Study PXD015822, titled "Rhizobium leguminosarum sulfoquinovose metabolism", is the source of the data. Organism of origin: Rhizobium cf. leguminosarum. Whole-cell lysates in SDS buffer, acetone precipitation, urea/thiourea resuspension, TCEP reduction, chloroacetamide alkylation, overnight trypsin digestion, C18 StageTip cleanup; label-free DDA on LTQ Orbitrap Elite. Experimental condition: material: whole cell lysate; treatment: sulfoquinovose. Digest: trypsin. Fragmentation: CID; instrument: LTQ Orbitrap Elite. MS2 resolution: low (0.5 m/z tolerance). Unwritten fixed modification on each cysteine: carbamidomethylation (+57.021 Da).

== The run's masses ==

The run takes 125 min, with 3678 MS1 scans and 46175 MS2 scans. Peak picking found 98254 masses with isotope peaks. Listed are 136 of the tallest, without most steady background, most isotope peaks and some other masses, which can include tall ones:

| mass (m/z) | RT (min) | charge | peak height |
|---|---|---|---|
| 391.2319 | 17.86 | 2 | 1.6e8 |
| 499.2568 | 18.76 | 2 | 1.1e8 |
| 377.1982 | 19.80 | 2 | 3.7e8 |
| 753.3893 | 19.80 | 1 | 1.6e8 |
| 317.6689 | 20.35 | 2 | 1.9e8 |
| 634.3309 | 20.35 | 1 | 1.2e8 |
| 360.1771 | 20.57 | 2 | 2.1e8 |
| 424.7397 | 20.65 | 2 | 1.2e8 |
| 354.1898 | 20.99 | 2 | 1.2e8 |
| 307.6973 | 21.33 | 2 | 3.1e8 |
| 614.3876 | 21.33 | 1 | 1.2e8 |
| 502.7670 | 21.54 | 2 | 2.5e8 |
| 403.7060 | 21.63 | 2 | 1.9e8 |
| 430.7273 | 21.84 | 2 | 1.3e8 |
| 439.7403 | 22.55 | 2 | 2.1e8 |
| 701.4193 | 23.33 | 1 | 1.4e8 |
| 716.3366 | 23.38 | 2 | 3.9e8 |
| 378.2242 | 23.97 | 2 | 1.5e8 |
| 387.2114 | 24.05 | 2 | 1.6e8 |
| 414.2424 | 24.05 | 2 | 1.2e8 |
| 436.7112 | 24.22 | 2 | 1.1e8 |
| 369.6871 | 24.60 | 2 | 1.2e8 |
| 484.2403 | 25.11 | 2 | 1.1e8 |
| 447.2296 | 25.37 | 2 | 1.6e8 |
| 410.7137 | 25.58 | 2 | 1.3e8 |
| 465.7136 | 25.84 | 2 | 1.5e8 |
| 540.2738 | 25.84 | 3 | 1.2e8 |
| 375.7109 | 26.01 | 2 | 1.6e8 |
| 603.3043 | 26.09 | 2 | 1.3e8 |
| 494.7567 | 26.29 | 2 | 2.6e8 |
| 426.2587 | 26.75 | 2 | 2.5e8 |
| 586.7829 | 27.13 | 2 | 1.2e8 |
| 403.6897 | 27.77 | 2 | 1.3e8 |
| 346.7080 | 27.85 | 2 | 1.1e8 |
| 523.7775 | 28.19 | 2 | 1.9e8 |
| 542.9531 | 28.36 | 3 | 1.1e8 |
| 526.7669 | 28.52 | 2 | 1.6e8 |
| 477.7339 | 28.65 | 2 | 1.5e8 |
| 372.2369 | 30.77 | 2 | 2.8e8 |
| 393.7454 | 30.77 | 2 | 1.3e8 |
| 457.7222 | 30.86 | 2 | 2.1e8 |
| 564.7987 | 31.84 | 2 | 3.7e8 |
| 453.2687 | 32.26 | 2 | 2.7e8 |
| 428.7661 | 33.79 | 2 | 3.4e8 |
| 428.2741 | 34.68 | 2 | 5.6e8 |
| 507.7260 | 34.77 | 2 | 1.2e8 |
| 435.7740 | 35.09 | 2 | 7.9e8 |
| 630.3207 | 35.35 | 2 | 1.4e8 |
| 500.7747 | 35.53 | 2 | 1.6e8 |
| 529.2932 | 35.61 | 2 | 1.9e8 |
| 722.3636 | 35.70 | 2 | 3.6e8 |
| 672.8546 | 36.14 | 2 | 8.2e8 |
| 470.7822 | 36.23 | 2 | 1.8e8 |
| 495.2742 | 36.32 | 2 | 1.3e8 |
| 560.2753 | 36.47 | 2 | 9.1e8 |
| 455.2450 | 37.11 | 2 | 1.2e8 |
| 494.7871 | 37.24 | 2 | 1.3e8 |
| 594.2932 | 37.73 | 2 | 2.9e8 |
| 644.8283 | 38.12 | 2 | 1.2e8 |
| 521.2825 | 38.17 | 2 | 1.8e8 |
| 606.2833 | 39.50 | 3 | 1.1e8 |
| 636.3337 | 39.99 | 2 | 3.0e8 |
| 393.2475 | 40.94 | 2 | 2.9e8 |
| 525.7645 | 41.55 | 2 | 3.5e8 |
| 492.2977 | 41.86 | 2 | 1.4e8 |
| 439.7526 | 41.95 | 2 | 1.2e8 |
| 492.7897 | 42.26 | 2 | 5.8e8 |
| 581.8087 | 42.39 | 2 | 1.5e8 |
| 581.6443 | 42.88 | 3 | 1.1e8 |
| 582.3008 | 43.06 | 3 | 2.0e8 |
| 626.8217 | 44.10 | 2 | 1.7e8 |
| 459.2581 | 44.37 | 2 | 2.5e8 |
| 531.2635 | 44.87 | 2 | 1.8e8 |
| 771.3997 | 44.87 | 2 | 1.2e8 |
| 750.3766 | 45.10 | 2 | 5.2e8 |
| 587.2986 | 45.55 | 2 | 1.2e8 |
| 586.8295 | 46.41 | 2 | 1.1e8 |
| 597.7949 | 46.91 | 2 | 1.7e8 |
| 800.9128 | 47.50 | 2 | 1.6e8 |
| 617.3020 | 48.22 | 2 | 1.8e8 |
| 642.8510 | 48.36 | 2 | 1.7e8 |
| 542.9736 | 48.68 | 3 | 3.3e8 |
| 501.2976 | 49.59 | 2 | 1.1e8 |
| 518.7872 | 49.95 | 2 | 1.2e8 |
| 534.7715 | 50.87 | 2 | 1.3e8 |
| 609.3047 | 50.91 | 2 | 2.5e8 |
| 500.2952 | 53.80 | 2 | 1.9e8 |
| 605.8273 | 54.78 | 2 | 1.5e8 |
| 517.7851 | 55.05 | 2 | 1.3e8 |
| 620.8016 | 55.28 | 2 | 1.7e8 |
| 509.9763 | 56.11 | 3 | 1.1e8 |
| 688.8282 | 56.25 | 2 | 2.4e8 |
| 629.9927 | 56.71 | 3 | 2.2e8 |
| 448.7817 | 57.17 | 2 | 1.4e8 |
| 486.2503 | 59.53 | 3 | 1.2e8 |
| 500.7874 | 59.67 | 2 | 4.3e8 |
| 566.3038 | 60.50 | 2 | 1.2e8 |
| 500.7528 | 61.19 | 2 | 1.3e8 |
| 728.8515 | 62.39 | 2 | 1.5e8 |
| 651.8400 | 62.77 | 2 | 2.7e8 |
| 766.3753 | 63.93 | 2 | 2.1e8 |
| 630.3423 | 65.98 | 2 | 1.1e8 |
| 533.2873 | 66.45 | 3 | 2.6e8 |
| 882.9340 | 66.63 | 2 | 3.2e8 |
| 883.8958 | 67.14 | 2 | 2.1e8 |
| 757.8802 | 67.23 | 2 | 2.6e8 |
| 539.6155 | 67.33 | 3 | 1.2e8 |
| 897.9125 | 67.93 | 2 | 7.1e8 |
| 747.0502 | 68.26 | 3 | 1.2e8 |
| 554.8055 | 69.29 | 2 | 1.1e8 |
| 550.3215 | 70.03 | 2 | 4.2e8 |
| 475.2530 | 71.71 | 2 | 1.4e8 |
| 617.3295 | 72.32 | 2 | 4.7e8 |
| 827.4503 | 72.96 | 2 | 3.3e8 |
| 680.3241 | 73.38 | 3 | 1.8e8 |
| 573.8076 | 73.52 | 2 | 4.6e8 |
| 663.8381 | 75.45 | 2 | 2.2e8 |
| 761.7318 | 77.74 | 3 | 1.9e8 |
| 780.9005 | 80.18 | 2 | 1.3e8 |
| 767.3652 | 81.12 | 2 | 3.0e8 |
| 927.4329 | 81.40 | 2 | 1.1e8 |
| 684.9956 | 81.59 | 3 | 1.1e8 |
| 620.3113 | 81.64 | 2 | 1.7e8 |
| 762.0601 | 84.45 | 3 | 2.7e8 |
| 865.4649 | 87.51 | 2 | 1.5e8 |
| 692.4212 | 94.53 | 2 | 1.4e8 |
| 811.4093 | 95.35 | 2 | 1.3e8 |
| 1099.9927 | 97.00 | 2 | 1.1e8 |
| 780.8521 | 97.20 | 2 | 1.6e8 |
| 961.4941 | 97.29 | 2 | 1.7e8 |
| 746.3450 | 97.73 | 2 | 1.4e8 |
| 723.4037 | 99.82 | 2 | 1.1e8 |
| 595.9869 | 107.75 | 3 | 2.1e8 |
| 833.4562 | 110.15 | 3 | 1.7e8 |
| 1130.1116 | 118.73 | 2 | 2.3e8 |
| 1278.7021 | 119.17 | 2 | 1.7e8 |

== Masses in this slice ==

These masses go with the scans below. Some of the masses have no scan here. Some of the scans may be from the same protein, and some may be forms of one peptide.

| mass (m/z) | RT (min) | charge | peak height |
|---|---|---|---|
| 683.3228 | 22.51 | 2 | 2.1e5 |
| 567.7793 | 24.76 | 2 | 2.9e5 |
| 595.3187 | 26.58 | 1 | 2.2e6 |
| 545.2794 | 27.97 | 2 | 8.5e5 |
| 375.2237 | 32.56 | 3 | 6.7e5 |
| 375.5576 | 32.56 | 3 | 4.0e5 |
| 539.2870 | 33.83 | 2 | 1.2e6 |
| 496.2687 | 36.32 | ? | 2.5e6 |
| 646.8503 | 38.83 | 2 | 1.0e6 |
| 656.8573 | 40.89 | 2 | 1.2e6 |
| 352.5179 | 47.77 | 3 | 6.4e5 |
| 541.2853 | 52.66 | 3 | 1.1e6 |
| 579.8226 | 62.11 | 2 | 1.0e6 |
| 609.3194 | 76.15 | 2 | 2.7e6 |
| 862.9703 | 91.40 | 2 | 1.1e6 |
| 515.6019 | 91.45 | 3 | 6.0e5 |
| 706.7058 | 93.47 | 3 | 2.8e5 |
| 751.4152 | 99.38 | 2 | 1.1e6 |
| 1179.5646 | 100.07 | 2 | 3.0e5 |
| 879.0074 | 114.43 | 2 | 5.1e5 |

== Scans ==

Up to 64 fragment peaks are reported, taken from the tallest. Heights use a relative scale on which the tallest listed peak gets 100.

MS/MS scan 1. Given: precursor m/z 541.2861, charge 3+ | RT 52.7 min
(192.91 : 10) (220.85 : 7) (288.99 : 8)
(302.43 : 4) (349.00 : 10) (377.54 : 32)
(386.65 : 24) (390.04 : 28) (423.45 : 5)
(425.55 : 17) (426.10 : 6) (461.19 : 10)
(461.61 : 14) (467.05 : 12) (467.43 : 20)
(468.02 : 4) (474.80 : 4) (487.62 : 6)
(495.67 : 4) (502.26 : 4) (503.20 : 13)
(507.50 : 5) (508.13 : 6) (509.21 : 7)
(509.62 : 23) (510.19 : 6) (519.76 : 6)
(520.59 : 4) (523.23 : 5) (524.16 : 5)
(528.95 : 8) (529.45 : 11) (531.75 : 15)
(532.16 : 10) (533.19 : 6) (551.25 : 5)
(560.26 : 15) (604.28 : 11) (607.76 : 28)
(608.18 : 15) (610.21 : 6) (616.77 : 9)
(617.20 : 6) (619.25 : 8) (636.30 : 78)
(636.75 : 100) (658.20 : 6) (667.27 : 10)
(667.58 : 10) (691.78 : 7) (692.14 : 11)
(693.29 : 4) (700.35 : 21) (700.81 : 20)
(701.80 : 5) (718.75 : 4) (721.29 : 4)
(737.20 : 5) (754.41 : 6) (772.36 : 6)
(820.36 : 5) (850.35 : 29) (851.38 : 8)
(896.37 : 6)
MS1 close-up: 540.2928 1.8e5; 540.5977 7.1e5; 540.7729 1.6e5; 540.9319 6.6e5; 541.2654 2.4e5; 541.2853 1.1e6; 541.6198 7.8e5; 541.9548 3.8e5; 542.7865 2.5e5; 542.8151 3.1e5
Potential peptides:
1) AGIGHWVEPATITGGR, probability 90%
Explained peaks: 850.35 is b8, 607.76 is b12-H2O^2, 390.04 is y4, 386.65 is y8^2, 509.62 is b10^2, 425.55 is b8^2, 560.26 is b11^2, 503.20 is y5, 604.28 is y6, 461.19 is y13^3, 667.58 is b13^2, 616.77 is b12^2, 288.99 is y3, 851.38 is b8 iso1, 772.36 is y8, 721.29 is b7

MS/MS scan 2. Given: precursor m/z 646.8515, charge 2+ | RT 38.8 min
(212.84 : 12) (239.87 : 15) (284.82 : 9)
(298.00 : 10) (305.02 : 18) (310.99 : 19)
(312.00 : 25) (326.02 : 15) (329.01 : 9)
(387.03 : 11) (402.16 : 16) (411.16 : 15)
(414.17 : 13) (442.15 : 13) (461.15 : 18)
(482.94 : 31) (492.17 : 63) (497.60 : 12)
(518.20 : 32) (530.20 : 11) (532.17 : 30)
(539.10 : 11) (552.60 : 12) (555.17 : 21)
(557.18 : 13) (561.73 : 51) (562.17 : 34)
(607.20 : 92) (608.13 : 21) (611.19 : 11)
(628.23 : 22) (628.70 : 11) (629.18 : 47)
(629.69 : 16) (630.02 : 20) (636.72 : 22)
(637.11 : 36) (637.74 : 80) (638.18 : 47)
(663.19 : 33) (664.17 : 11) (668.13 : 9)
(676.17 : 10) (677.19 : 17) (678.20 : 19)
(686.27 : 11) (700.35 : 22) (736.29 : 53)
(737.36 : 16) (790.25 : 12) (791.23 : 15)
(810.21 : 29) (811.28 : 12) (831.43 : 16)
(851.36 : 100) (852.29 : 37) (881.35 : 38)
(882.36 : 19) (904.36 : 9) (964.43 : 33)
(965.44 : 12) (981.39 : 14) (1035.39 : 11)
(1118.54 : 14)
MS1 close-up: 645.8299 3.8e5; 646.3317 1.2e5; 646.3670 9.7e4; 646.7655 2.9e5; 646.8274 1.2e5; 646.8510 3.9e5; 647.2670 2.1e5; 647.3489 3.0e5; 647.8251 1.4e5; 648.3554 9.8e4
Potential peptides:
1) GLSALDEPVVHR, probability 99%
Explained peaks: 851.36 is y7, 607.20 is y5, 637.74 is parent-H2O^2, 492.17 is y4-H2O, 736.29 is y6, 561.73 is y10^2, 852.29 is y7 iso1, 964.43 is y8, 518.20 is y9^2, 482.94 is y8^2, 312.00 is y2, 608.13 is y5 iso1, 310.99 is b4-H2O, 737.36 is y6 iso1, 411.16 is y3, 981.39 is b10, 1118.54 is b11, 442.15 is b5, 414.17 is a5, 557.18 is b6, 965.44 is y8 iso1, 539.10 is b6-H2O, 1035.39 is y9, 686.27 is b7, 668.13 is b7-H2O, 329.01 is b4

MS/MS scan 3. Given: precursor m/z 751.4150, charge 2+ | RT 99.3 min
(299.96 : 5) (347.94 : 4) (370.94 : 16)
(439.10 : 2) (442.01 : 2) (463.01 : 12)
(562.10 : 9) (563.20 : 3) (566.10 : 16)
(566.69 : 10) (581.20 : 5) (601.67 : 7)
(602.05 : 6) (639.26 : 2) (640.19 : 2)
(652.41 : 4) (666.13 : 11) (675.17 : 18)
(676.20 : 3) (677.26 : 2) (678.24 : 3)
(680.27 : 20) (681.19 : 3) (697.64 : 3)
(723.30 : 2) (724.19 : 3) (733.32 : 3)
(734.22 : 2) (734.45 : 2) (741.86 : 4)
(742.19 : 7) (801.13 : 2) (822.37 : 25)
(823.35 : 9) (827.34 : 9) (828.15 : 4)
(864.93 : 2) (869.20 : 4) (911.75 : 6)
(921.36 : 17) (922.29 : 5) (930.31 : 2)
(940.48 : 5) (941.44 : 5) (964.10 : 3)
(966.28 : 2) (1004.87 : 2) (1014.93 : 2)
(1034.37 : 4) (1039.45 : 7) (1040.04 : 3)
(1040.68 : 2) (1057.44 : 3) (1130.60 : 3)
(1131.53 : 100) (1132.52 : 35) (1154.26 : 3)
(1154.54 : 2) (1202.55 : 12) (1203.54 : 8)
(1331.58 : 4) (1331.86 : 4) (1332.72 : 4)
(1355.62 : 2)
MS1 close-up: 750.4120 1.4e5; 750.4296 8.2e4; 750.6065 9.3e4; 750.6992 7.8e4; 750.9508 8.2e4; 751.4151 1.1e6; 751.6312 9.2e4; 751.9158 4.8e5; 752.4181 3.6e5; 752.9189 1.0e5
Potential peptides:
1) GLEAPIVFLVDGGSK, probability 99%
Explained peaks: 1131.53 is y11, 1132.52 is y11 iso1, 822.37 is y8, 680.27 is b7, 675.17 is y7, 921.36 is y9, 566.10 is y11^2, 370.94 is b4, 1202.55 is y12, 463.01 is y5, 666.13 is y13^2, 562.10 is y6, 827.34 is b8, 823.35 is y8 iso1, 1203.54 is y12 iso1, 1039.45 is b10, 601.67 is y12^2, 581.20 is b6, 299.96 is b3, 940.48 is b9, 922.29 is y9 iso1, 347.94 is y4, 828.15 is b8 iso1, 1034.37 is y10, 1331.58 is y13, 681.19 is b7 iso1, 676.20 is y7 iso1, 1154.54 is b11, 1355.62 is b14

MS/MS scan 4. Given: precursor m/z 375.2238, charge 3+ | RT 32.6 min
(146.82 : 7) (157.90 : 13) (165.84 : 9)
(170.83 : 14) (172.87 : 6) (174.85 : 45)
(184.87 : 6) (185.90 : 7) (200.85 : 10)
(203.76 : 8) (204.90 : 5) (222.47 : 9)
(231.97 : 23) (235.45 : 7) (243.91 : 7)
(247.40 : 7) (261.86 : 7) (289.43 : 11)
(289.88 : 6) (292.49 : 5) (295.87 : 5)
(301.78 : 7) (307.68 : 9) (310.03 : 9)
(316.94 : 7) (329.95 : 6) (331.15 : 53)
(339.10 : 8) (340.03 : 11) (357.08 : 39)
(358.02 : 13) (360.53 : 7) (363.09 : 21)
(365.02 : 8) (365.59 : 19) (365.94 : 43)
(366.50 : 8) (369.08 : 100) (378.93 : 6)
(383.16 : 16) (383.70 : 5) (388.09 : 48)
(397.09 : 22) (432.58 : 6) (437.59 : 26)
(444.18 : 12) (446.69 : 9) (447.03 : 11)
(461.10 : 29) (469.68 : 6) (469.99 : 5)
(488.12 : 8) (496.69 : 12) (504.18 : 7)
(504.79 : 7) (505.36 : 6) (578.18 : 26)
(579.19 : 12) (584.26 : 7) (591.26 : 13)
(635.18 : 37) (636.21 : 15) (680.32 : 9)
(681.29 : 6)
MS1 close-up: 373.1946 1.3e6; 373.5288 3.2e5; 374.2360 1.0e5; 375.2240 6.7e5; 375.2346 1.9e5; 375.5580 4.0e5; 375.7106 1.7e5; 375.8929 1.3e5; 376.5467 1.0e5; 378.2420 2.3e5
Potential peptides:
1) IAHSIGTLVGR, probability 99%
Explained peaks: 369.08 is parent-H2O^3, 331.15 is y3, 388.09 is b8-H2O^2, 174.85 is y1, 231.97 is y2, 397.09 is b8^2, 444.18 is y4, 447.03 is b9^2, 680.32 is b7, 504.18 is b5-H2O, 301.78 is y6^2, 184.87 is b2

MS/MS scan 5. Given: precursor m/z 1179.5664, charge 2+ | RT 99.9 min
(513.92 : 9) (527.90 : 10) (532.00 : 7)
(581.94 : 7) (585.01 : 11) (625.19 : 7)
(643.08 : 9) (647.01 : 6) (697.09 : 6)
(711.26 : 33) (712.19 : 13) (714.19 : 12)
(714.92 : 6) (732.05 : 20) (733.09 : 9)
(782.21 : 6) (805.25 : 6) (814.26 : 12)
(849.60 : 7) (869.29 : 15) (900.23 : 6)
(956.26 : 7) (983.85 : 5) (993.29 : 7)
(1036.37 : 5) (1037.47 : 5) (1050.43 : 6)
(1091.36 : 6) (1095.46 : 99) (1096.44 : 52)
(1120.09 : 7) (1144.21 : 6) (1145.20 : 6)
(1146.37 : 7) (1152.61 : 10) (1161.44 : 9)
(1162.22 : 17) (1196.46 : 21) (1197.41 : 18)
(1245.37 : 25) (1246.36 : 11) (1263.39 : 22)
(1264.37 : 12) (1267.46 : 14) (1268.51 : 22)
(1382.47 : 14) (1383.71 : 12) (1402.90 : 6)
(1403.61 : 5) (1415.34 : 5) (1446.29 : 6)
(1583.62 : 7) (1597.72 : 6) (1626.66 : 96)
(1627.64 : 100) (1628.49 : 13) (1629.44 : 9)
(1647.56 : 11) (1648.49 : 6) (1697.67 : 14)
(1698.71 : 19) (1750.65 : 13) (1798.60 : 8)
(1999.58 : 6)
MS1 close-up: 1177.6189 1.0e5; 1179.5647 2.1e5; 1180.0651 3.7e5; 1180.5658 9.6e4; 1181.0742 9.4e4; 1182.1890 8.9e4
Potential peptides:
1) EEDWTAPFDATPESAPAAILAR, probability 99%
Explained peaks: 1627.64 is y16 iso1, 1095.46 is y11, 1626.66 is y16, 1096.44 is y11 iso1, 711.26 is y7, 1245.37 is b11-H2O, 1263.39 is b11, 1196.46 is y12, 732.05 is b6, 1197.41 is y12 iso1, 1162.22 is b10, 869.29 is y9, 1382.47 is y14, 1267.46 is y13, 1697.67 is y17, 712.19 is y7 iso1, 814.26 is y16^2, 714.19 is b6-H2O, 1264.37 is b11 iso1, 1246.36 is b11-H2O iso1, 1647.56 is b15, 643.08 is b5-H2O, 733.09 is b6 iso1, 1798.60 is y18, 532.00 is a4, 625.19 is y13-H2O^2, 993.29 is y19^2, 1999.58 is b19, 1144.21 is b10-H2O, 782.21 is y8, 900.23 is y18^2, 1091.36 is b9, 1648.49 is b15 iso1, 1050.43 is y20^2, 983.85 is y19-H2O^2

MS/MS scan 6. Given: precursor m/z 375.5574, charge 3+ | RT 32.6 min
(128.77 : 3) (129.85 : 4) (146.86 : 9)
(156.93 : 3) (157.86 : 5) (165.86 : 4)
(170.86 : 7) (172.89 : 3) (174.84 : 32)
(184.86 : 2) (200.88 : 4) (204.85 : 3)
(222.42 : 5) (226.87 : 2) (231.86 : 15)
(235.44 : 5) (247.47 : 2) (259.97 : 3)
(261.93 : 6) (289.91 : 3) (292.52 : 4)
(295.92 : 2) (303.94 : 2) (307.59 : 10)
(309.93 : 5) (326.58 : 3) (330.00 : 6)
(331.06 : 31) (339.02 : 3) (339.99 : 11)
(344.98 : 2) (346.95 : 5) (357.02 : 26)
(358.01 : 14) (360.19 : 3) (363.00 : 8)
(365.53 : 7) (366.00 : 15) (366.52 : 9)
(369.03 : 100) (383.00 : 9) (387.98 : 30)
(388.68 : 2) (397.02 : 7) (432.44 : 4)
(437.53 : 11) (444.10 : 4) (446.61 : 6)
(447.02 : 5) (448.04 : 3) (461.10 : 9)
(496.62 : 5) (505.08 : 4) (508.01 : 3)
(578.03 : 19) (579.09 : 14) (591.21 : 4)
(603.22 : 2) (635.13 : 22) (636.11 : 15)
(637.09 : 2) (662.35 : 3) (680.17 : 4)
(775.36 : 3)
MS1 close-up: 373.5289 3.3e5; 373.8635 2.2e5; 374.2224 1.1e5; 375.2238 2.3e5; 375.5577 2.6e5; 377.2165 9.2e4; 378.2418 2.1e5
Potential peptides:
1) IAHSIGTLVGR selected as M+1, probability 95%
Explained peaks: 369.03 is parent-H2O^3, 174.84 is y1, 331.06 is y3, 387.98 is b8-H2O^2, 231.86 is y2, 437.53 is b9-H2O^2, 461.10 is y9-H2O^2, 446.61 is b9^2, 680.17 is b7, 444.10 is y4, 184.86 is b2, 303.94 is b3-H2O

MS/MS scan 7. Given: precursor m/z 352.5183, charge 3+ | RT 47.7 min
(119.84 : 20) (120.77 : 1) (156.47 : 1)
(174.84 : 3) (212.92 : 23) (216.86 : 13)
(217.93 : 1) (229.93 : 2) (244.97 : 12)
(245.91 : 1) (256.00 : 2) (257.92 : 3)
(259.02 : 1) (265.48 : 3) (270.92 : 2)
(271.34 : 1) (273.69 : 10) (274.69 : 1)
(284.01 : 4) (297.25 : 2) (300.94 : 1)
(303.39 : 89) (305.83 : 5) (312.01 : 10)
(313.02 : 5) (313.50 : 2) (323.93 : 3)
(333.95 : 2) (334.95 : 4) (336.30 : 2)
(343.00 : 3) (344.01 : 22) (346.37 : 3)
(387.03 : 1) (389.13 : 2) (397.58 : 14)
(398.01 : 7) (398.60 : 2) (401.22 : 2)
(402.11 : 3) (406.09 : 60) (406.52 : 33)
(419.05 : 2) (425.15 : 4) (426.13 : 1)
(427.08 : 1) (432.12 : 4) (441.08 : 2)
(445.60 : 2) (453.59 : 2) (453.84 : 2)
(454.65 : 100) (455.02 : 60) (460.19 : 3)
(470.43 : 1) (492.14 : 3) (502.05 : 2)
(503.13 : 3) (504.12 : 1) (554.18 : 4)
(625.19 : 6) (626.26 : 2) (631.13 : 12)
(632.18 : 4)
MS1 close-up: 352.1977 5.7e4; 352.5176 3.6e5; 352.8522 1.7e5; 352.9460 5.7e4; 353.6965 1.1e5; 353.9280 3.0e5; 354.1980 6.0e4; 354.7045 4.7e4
Potential peptides:
1) FPWAELHR, probability 99%
Explained peaks: 454.65 is y7^2, 303.39 is y7^3, 406.09 is y6^2, 212.92 is y3^2, 397.58 is y6-NH3^2 or y6-H2O^2, 631.13 is b5, 244.97 is b2, 312.01 is y2, 625.19 is y5, 554.18 is y4, 425.15 is y3, 632.18 is b5 iso1, 441.08 is b7^2, 626.26 is y5 iso1, 426.13 is y3 iso1

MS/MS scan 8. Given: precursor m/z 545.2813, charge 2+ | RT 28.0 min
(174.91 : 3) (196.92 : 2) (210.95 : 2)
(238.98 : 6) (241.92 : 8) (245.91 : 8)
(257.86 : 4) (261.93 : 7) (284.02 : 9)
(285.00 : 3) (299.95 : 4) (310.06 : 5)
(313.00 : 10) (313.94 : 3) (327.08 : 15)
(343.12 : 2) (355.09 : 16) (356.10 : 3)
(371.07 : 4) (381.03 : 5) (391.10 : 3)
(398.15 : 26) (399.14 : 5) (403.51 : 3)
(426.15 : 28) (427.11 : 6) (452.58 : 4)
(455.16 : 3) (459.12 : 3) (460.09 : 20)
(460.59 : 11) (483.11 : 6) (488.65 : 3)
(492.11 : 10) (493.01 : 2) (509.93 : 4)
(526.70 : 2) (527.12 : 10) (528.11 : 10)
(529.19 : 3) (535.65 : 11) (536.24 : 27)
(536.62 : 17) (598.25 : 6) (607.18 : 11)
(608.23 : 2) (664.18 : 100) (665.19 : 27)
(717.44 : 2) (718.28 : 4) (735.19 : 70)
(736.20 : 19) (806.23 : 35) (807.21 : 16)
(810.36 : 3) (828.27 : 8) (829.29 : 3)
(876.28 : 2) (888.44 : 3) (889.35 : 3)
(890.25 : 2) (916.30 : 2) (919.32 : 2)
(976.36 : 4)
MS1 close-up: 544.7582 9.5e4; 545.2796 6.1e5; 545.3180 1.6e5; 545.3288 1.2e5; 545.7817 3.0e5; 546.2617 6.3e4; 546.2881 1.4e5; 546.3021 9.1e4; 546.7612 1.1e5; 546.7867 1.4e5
Potential peptides:
1) LGLAAGDTESR, probability 99%
Explained peaks: 664.18 is y6, 735.19 is y7, 806.23 is y8, 426.15 is b5, 665.19 is y6 iso1, 536.24 is parent-H2O^2, 398.15 is a5, 460.09 is y9^2, 736.20 is y7 iso1, 355.09 is b4, 807.21 is y8 iso1, 327.08 is a4, 607.18 is y5, 492.11 is y4, 284.02 is b3, 828.27 is b9, 261.93 is y2, 598.25 is b7, 427.11 is b5 iso1, 483.11 is b6, 976.36 is y10, 391.10 is y3, 174.91 is y1, 829.29 is b9 iso1, 488.65 is y10^2, 455.16 is a6, 356.10 is b4 iso1, 810.36 is b9-H2O, 493.01 is y4 iso1, 919.32 is y9, 608.23 is y5 iso1

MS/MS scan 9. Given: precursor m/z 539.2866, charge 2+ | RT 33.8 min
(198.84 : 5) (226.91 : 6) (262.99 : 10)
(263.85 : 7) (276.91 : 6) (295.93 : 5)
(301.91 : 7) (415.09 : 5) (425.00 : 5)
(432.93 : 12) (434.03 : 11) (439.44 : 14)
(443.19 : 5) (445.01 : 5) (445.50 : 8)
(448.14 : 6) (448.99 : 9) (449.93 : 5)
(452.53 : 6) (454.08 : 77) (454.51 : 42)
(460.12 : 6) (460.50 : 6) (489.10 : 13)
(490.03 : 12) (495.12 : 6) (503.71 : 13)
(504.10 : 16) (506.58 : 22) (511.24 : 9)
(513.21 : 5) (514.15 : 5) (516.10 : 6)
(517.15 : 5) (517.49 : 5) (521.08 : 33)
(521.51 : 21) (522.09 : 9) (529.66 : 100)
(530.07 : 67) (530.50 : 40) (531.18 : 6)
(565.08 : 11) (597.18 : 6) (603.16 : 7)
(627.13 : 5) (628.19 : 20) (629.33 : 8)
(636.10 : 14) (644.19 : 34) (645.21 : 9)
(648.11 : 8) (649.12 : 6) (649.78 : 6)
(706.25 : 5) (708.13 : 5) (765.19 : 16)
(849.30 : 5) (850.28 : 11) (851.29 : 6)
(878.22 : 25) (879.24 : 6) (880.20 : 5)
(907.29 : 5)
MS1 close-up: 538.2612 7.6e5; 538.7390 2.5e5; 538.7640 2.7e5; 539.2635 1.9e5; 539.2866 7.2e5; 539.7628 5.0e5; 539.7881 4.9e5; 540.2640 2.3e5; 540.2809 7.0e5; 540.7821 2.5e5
Potential peptides: unassigned

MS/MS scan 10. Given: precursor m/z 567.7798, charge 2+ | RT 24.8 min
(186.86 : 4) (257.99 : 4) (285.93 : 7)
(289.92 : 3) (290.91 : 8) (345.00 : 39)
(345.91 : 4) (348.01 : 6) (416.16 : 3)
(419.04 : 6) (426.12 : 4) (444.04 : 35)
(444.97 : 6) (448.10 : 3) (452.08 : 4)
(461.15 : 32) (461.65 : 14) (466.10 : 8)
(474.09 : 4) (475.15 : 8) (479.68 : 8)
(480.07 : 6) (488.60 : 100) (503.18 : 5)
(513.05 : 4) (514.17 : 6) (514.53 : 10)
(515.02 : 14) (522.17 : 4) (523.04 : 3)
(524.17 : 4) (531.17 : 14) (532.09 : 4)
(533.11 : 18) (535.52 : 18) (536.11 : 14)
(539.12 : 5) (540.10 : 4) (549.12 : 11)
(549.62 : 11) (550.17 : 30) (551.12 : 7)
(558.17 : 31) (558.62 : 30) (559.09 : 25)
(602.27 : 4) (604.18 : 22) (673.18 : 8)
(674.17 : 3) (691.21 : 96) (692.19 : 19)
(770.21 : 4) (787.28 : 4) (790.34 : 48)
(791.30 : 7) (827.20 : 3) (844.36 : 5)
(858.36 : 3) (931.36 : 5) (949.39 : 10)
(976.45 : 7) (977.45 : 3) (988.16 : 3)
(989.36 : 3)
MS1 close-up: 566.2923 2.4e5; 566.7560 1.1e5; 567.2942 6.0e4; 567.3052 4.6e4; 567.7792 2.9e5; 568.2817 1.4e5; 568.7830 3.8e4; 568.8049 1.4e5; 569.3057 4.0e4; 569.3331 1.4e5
Potential peptides:
1) SAWVSANAGSGK, probability 99%
Explained peaks: 488.60 is y10^2, 691.21 is y8, 790.34 is y9, 345.00 is b3, 444.04 is b4, 558.62 is parent-H2O^2, 604.18 is y7, 692.19 is y8 iso1, 533.11 is y6, 531.17 is b5, 479.68 is y10-H2O^2, 673.18 is y8-H2O, 290.91 is y3, 976.45 is y10, 791.30 is y9 iso1, 444.97 is b4 iso1, 348.01 is y4, 419.04 is y5, 503.18 is a5, 844.36 is b9, 931.36 is b10, 787.28 is b8, 602.27 is b6, 513.05 is b5-H2O, 532.09 is b5 iso1, 524.17 is y11^2, 770.21 is b8-NH3, 426.12 is b4-H2O, 416.16 is a4, 827.20 is b9-NH3, 977.45 is y10 iso1

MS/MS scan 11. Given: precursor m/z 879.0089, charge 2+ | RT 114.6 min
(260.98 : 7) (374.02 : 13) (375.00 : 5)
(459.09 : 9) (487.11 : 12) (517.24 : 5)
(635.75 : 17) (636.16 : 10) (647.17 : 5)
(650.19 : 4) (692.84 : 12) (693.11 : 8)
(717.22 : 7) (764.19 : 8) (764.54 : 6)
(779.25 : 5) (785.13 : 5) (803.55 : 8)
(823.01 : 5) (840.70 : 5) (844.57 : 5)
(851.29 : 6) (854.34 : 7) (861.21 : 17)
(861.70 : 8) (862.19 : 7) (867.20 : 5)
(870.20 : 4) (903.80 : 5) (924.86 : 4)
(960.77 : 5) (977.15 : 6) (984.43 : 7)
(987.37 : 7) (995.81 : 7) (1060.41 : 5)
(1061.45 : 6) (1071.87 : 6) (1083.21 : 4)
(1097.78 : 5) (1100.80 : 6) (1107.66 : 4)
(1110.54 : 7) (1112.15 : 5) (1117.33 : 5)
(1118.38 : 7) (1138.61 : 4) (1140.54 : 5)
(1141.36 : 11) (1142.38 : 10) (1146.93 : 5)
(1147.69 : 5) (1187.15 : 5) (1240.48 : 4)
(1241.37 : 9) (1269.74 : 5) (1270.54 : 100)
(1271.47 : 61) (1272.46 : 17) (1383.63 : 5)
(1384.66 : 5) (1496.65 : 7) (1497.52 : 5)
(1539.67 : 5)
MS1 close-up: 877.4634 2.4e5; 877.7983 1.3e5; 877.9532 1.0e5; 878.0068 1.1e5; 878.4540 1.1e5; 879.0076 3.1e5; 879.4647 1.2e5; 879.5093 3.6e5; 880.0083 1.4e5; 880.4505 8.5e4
Potential peptides: unknown

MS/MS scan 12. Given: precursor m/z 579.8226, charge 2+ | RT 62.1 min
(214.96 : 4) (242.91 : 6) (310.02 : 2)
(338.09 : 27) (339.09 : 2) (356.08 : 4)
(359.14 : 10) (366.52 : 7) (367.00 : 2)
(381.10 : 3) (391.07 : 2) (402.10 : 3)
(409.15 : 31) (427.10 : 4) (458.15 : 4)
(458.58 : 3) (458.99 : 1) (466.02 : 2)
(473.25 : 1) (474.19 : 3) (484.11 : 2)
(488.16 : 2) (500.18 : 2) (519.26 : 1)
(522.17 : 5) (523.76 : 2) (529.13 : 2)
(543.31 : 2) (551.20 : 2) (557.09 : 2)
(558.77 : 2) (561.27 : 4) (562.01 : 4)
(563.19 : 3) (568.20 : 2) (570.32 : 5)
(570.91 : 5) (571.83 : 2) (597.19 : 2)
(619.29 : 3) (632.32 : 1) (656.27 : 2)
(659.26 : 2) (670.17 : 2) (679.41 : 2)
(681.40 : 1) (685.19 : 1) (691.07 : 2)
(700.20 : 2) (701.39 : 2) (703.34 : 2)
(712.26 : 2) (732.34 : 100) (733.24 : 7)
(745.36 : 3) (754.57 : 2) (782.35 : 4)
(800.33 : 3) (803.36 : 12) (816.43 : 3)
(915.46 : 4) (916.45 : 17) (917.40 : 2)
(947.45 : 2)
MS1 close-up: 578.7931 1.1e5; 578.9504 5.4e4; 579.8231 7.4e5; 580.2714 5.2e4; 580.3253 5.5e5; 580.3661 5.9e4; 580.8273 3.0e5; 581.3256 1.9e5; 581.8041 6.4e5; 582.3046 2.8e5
Potential peptides:
1) EILAPLYPDK, probability 85%
Explained peaks: 732.34 is y6, 409.15 is b4-H2O, 338.09 is b3-H2O, 916.45 is y8, 803.36 is y7, 359.14 is y3, 733.24 is y6 iso1, 242.91 is b2, 522.17 is y4, 356.08 is b3, 427.10 is b4, 782.35 is b7-H2O, 214.96 is a2, 800.33 is b7, 619.29 is b6-H2O, 402.10 is y7^2, 917.40 is y8 iso1

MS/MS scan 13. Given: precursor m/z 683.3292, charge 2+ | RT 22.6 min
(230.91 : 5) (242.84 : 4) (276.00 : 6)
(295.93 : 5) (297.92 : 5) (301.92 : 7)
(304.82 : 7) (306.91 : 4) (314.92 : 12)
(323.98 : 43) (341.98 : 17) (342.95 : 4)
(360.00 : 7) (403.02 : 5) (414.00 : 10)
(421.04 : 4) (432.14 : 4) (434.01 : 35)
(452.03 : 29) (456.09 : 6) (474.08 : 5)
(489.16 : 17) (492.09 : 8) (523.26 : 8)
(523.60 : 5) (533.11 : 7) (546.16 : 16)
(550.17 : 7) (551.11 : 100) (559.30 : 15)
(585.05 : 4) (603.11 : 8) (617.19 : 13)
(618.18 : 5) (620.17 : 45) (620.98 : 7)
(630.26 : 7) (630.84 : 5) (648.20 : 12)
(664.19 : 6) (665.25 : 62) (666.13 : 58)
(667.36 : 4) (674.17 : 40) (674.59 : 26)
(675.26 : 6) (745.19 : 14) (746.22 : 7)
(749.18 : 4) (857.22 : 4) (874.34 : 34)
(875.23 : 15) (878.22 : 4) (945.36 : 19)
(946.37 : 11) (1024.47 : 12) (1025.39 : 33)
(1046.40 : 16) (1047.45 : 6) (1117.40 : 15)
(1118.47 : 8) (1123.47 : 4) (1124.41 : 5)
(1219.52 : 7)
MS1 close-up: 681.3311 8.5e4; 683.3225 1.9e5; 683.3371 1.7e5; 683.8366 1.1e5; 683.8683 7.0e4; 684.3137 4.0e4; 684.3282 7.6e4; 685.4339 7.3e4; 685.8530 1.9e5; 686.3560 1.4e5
Potential peptides:
1) FTATAEQQGGVEK, probability 90%
Explained peaks: 674.17 is parent-H2O^2, 874.34 is y8, 945.36 is y9, 489.16 is y5, 1046.40 is y10, 1117.40 is y11, 559.30 is y11^2, 875.23 is y8 iso1, 745.19 is y7, 617.19 is y6, 946.37 is y9 iso1, 1118.47 is y11 iso1, 492.09 is b5, 603.11 is b6-H2O, 746.22 is y7 iso1, 1219.52 is b12, 276.00 is y2, 1047.45 is y10 iso1, 474.08 is b5-H2O, 403.02 is b4-H2O, 618.18 is y6 iso1, 421.04 is b4, 432.14 is y4, 749.18 is b7, 857.22 is y8-NH3

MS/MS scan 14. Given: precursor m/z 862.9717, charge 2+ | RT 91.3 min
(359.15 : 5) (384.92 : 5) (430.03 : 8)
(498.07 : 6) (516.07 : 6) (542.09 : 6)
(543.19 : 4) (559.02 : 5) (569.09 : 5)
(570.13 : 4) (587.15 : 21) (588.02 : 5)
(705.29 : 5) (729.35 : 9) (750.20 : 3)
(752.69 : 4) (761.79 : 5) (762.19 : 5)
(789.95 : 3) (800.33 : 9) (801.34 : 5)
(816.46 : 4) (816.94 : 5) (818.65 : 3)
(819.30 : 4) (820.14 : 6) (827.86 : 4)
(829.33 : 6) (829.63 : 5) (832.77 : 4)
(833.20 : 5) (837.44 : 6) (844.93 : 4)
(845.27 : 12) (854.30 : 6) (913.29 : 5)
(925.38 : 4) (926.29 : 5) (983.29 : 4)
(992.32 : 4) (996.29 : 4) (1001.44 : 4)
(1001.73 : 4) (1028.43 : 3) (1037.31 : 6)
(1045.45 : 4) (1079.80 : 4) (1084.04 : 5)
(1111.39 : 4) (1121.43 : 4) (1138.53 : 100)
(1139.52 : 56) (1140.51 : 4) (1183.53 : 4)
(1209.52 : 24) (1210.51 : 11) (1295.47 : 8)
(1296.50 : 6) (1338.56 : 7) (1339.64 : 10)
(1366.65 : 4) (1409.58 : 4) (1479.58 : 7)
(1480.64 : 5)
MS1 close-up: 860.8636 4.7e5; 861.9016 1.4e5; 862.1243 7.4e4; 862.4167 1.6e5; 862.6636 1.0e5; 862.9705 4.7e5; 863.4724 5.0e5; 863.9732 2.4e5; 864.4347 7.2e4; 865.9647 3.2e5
Potential peptides:
1) AMLAEAPQLADAIAIAR, probability 95%
Explained peaks: 1138.53 is y11, 1139.52 is y11 iso1, 1209.52 is y12, 587.15 is b6, 1210.51 is y12 iso1, 729.35 is y7, 800.33 is y8, 430.03 is y4, 1295.47 is b13, 1479.58 is b15, 516.07 is b5, 498.07 is b5-H2O, 1296.50 is b13 iso1, 913.29 is y9, 569.09 is b6-H2O, 705.29 is y14^2, 1480.64 is b15 iso1, 588.02 is b6 iso1, 761.79 is y15^2, 359.15 is y3, 801.34 is y8 iso1, 1366.65 is b14, 925.38 is b9, 543.19 is y5, 1121.43 is y11-NH3, 996.29 is b10, 1111.39 is b11, 1409.58 is y14

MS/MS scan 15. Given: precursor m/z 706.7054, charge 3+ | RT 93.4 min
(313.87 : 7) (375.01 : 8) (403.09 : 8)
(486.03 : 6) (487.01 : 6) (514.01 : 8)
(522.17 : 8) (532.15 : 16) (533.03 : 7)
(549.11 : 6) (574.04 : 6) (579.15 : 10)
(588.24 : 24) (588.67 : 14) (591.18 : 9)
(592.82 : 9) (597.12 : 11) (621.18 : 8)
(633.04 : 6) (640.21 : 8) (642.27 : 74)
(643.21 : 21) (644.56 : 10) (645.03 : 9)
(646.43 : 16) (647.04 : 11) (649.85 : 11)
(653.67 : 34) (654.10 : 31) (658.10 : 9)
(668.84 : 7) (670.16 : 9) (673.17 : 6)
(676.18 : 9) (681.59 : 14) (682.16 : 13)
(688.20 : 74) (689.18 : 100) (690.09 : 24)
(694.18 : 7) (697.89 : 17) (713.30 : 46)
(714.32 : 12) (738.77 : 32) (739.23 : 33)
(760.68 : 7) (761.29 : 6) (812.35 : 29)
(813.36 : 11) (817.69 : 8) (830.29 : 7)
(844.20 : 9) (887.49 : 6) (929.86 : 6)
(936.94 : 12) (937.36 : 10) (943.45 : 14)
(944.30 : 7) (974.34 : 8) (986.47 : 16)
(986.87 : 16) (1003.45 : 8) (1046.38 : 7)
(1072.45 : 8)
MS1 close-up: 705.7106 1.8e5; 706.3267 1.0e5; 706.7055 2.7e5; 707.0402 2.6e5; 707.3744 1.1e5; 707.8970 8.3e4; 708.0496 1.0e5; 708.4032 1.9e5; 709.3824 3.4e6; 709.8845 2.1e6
Potential peptides:
1) IGHPGAVDLWEMVAPEAVVK, probability 99%
Explained peaks: 642.27 is y6, 713.30 is y7, 653.67 is b12^2, 739.23 is b14^2, 812.35 is y8, 588.24 is b11^2, 643.21 is y6 iso1, 986.87 is b19^2, 943.45 is y9, 936.94 is b18^2, 714.32 is y7 iso1, 813.36 is y8 iso1, 579.15 is b11-H2O^2, 974.34 is y18^2, 1072.45 is y10, 1046.38 is b10, 944.30 is y9 iso1, 887.49 is b17^2

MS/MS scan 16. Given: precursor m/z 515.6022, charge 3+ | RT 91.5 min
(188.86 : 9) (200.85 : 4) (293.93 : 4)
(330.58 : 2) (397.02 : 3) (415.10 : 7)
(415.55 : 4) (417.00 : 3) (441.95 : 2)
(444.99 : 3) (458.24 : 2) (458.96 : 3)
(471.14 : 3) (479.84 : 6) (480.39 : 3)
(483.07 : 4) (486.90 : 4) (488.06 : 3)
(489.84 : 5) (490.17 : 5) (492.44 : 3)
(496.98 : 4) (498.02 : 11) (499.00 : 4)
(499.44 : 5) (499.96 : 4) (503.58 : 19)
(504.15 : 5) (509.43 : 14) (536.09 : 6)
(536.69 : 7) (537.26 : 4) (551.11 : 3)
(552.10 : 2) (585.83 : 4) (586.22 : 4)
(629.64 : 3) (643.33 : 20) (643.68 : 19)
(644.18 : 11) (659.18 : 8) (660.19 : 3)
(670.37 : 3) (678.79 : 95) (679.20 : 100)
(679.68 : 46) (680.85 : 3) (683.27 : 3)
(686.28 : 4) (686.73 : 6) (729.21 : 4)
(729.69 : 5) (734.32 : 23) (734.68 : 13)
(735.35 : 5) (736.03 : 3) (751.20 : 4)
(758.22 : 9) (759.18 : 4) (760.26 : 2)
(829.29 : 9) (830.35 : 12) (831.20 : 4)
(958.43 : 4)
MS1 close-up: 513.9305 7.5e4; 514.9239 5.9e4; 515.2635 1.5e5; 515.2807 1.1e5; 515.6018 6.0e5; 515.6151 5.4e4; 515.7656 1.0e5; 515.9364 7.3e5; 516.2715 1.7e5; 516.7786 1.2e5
Potential peptides:
1) STADVLEAVDHIFK, probability 99%
Explained peaks: 679.20 is y12^2, 643.33 is y11^2, 509.43 is parent-H2O^3, 829.29 is y7, 188.86 is b2, 758.22 is y6, 659.18 is y5, 415.10 is y7^2, 729.21 is y13^2, 759.18 is y6 iso1, 958.43 is y8, 585.83 is y10^2, 293.93 is y2, 660.19 is y5 iso1

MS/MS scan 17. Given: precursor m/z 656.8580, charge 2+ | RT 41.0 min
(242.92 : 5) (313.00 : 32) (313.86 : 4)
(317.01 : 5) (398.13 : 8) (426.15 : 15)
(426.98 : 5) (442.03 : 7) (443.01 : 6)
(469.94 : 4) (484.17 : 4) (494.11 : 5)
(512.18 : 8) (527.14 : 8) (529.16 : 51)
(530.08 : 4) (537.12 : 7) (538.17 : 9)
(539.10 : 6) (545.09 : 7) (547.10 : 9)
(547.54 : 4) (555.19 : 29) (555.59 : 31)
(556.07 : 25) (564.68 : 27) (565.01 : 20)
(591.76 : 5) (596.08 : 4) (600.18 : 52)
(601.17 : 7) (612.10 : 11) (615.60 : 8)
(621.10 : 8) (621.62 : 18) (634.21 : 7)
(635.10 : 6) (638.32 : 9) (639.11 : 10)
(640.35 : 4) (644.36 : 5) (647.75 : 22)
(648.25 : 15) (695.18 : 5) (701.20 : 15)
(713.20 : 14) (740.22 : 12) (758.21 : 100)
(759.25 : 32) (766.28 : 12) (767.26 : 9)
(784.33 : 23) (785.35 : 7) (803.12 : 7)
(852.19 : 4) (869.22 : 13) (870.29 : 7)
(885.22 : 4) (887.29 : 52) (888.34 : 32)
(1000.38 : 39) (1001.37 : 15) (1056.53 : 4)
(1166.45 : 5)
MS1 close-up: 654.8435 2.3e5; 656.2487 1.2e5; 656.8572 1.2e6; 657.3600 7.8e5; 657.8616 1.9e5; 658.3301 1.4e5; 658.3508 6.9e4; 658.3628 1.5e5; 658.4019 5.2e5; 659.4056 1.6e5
Potential peptides:
1) IAQIEGTAPDGLK, probability 99%
Explained peaks: 758.21 is y8, 600.18 is y6, 887.29 is y9, 529.16 is y5, 1000.38 is y10, 888.34 is y9 iso1, 313.00 is b3, 759.25 is y8 iso1, 555.19 is b5, 564.68 is y11^2, 784.33 is b8, 647.75 is parent-H2O^2, 1001.37 is y10 iso1, 701.20 is y7, 426.15 is b4, 713.20 is b7, 869.22 is y9-H2O, 766.28 is b8-H2O, 740.22 is y8-H2O, 612.10 is b6, 538.17 is b5-NH3, 527.14 is a5, 398.13 is a4, 512.18 is y5-NH3, 785.35 is b8 iso1, 601.17 is y6 iso1, 537.12 is b5-H2O, 695.18 is b7-H2O, 1166.45 is b12, 317.01 is y3, 426.98 is b4 iso1, 530.08 is y5 iso1

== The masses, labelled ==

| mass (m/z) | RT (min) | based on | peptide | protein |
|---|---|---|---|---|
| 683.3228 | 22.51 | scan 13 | FTATAEQQGGVEK | addA |
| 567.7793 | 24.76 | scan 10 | SAWVSANAGSGK | addA |
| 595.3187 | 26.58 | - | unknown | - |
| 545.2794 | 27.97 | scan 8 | LGLAAGDTESR | addA |
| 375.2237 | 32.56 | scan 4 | IAHSIGTLVGR | addA |
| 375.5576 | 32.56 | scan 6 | IAHSIGTLVGR selected as M+1 | addA |
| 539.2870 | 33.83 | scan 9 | unknown | - |
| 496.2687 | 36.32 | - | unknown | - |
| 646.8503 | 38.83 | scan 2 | GLSALDEPVVHR | addA |
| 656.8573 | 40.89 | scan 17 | IAQIEGTAPDGLK | addA |
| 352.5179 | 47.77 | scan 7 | FPWAELHR | N-acetylmuramoyl-L-alanine amidase (A0A6P0BC03) |
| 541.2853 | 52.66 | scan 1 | AGIGHWVEPATITGGR | N-acetylmuramoyl-L-alanine amidase (A0A6P0BC03) |
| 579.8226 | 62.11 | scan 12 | EILAPLYPDK | addA |
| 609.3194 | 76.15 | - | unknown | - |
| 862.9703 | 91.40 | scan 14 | AMLAEAPQLADAIAIAR | addA |
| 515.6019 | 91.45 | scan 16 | STADVLEAVDHIFK | addA |
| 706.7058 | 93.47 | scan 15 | IGHPGAVDLWEMVAPEAVVK | addA |
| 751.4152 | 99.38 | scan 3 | GLEAPIVFLVDGGSK | addA |
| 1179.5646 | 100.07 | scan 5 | EEDWTAPFDATPESAPAAILAR | addA |
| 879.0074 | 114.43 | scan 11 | unknown | - |

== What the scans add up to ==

- Scans 1 and 7: 2 peptides of N-acetylmuramoyl-L-alanine amidase (GR204_26210, A0A6P0BC03, Rhizobium leguminosarum). These scans cover residues 156-179 of its 253 residues.
- Scans 2, 3, 4, 5, 6, 8, 10, 12, 13, 14, 15, 16 and 17: 12 peptides of DNA 3'-5' helicase (addA, A0A7Y2R1N5, Rhizobium laguerreae). These scans cover residues 33-44, 101-113, 221-233, 239-249, 324-340, 502-515, 522-533, 537-578, 580-590, 811-825 and 1142-1151 of its 1183 residues.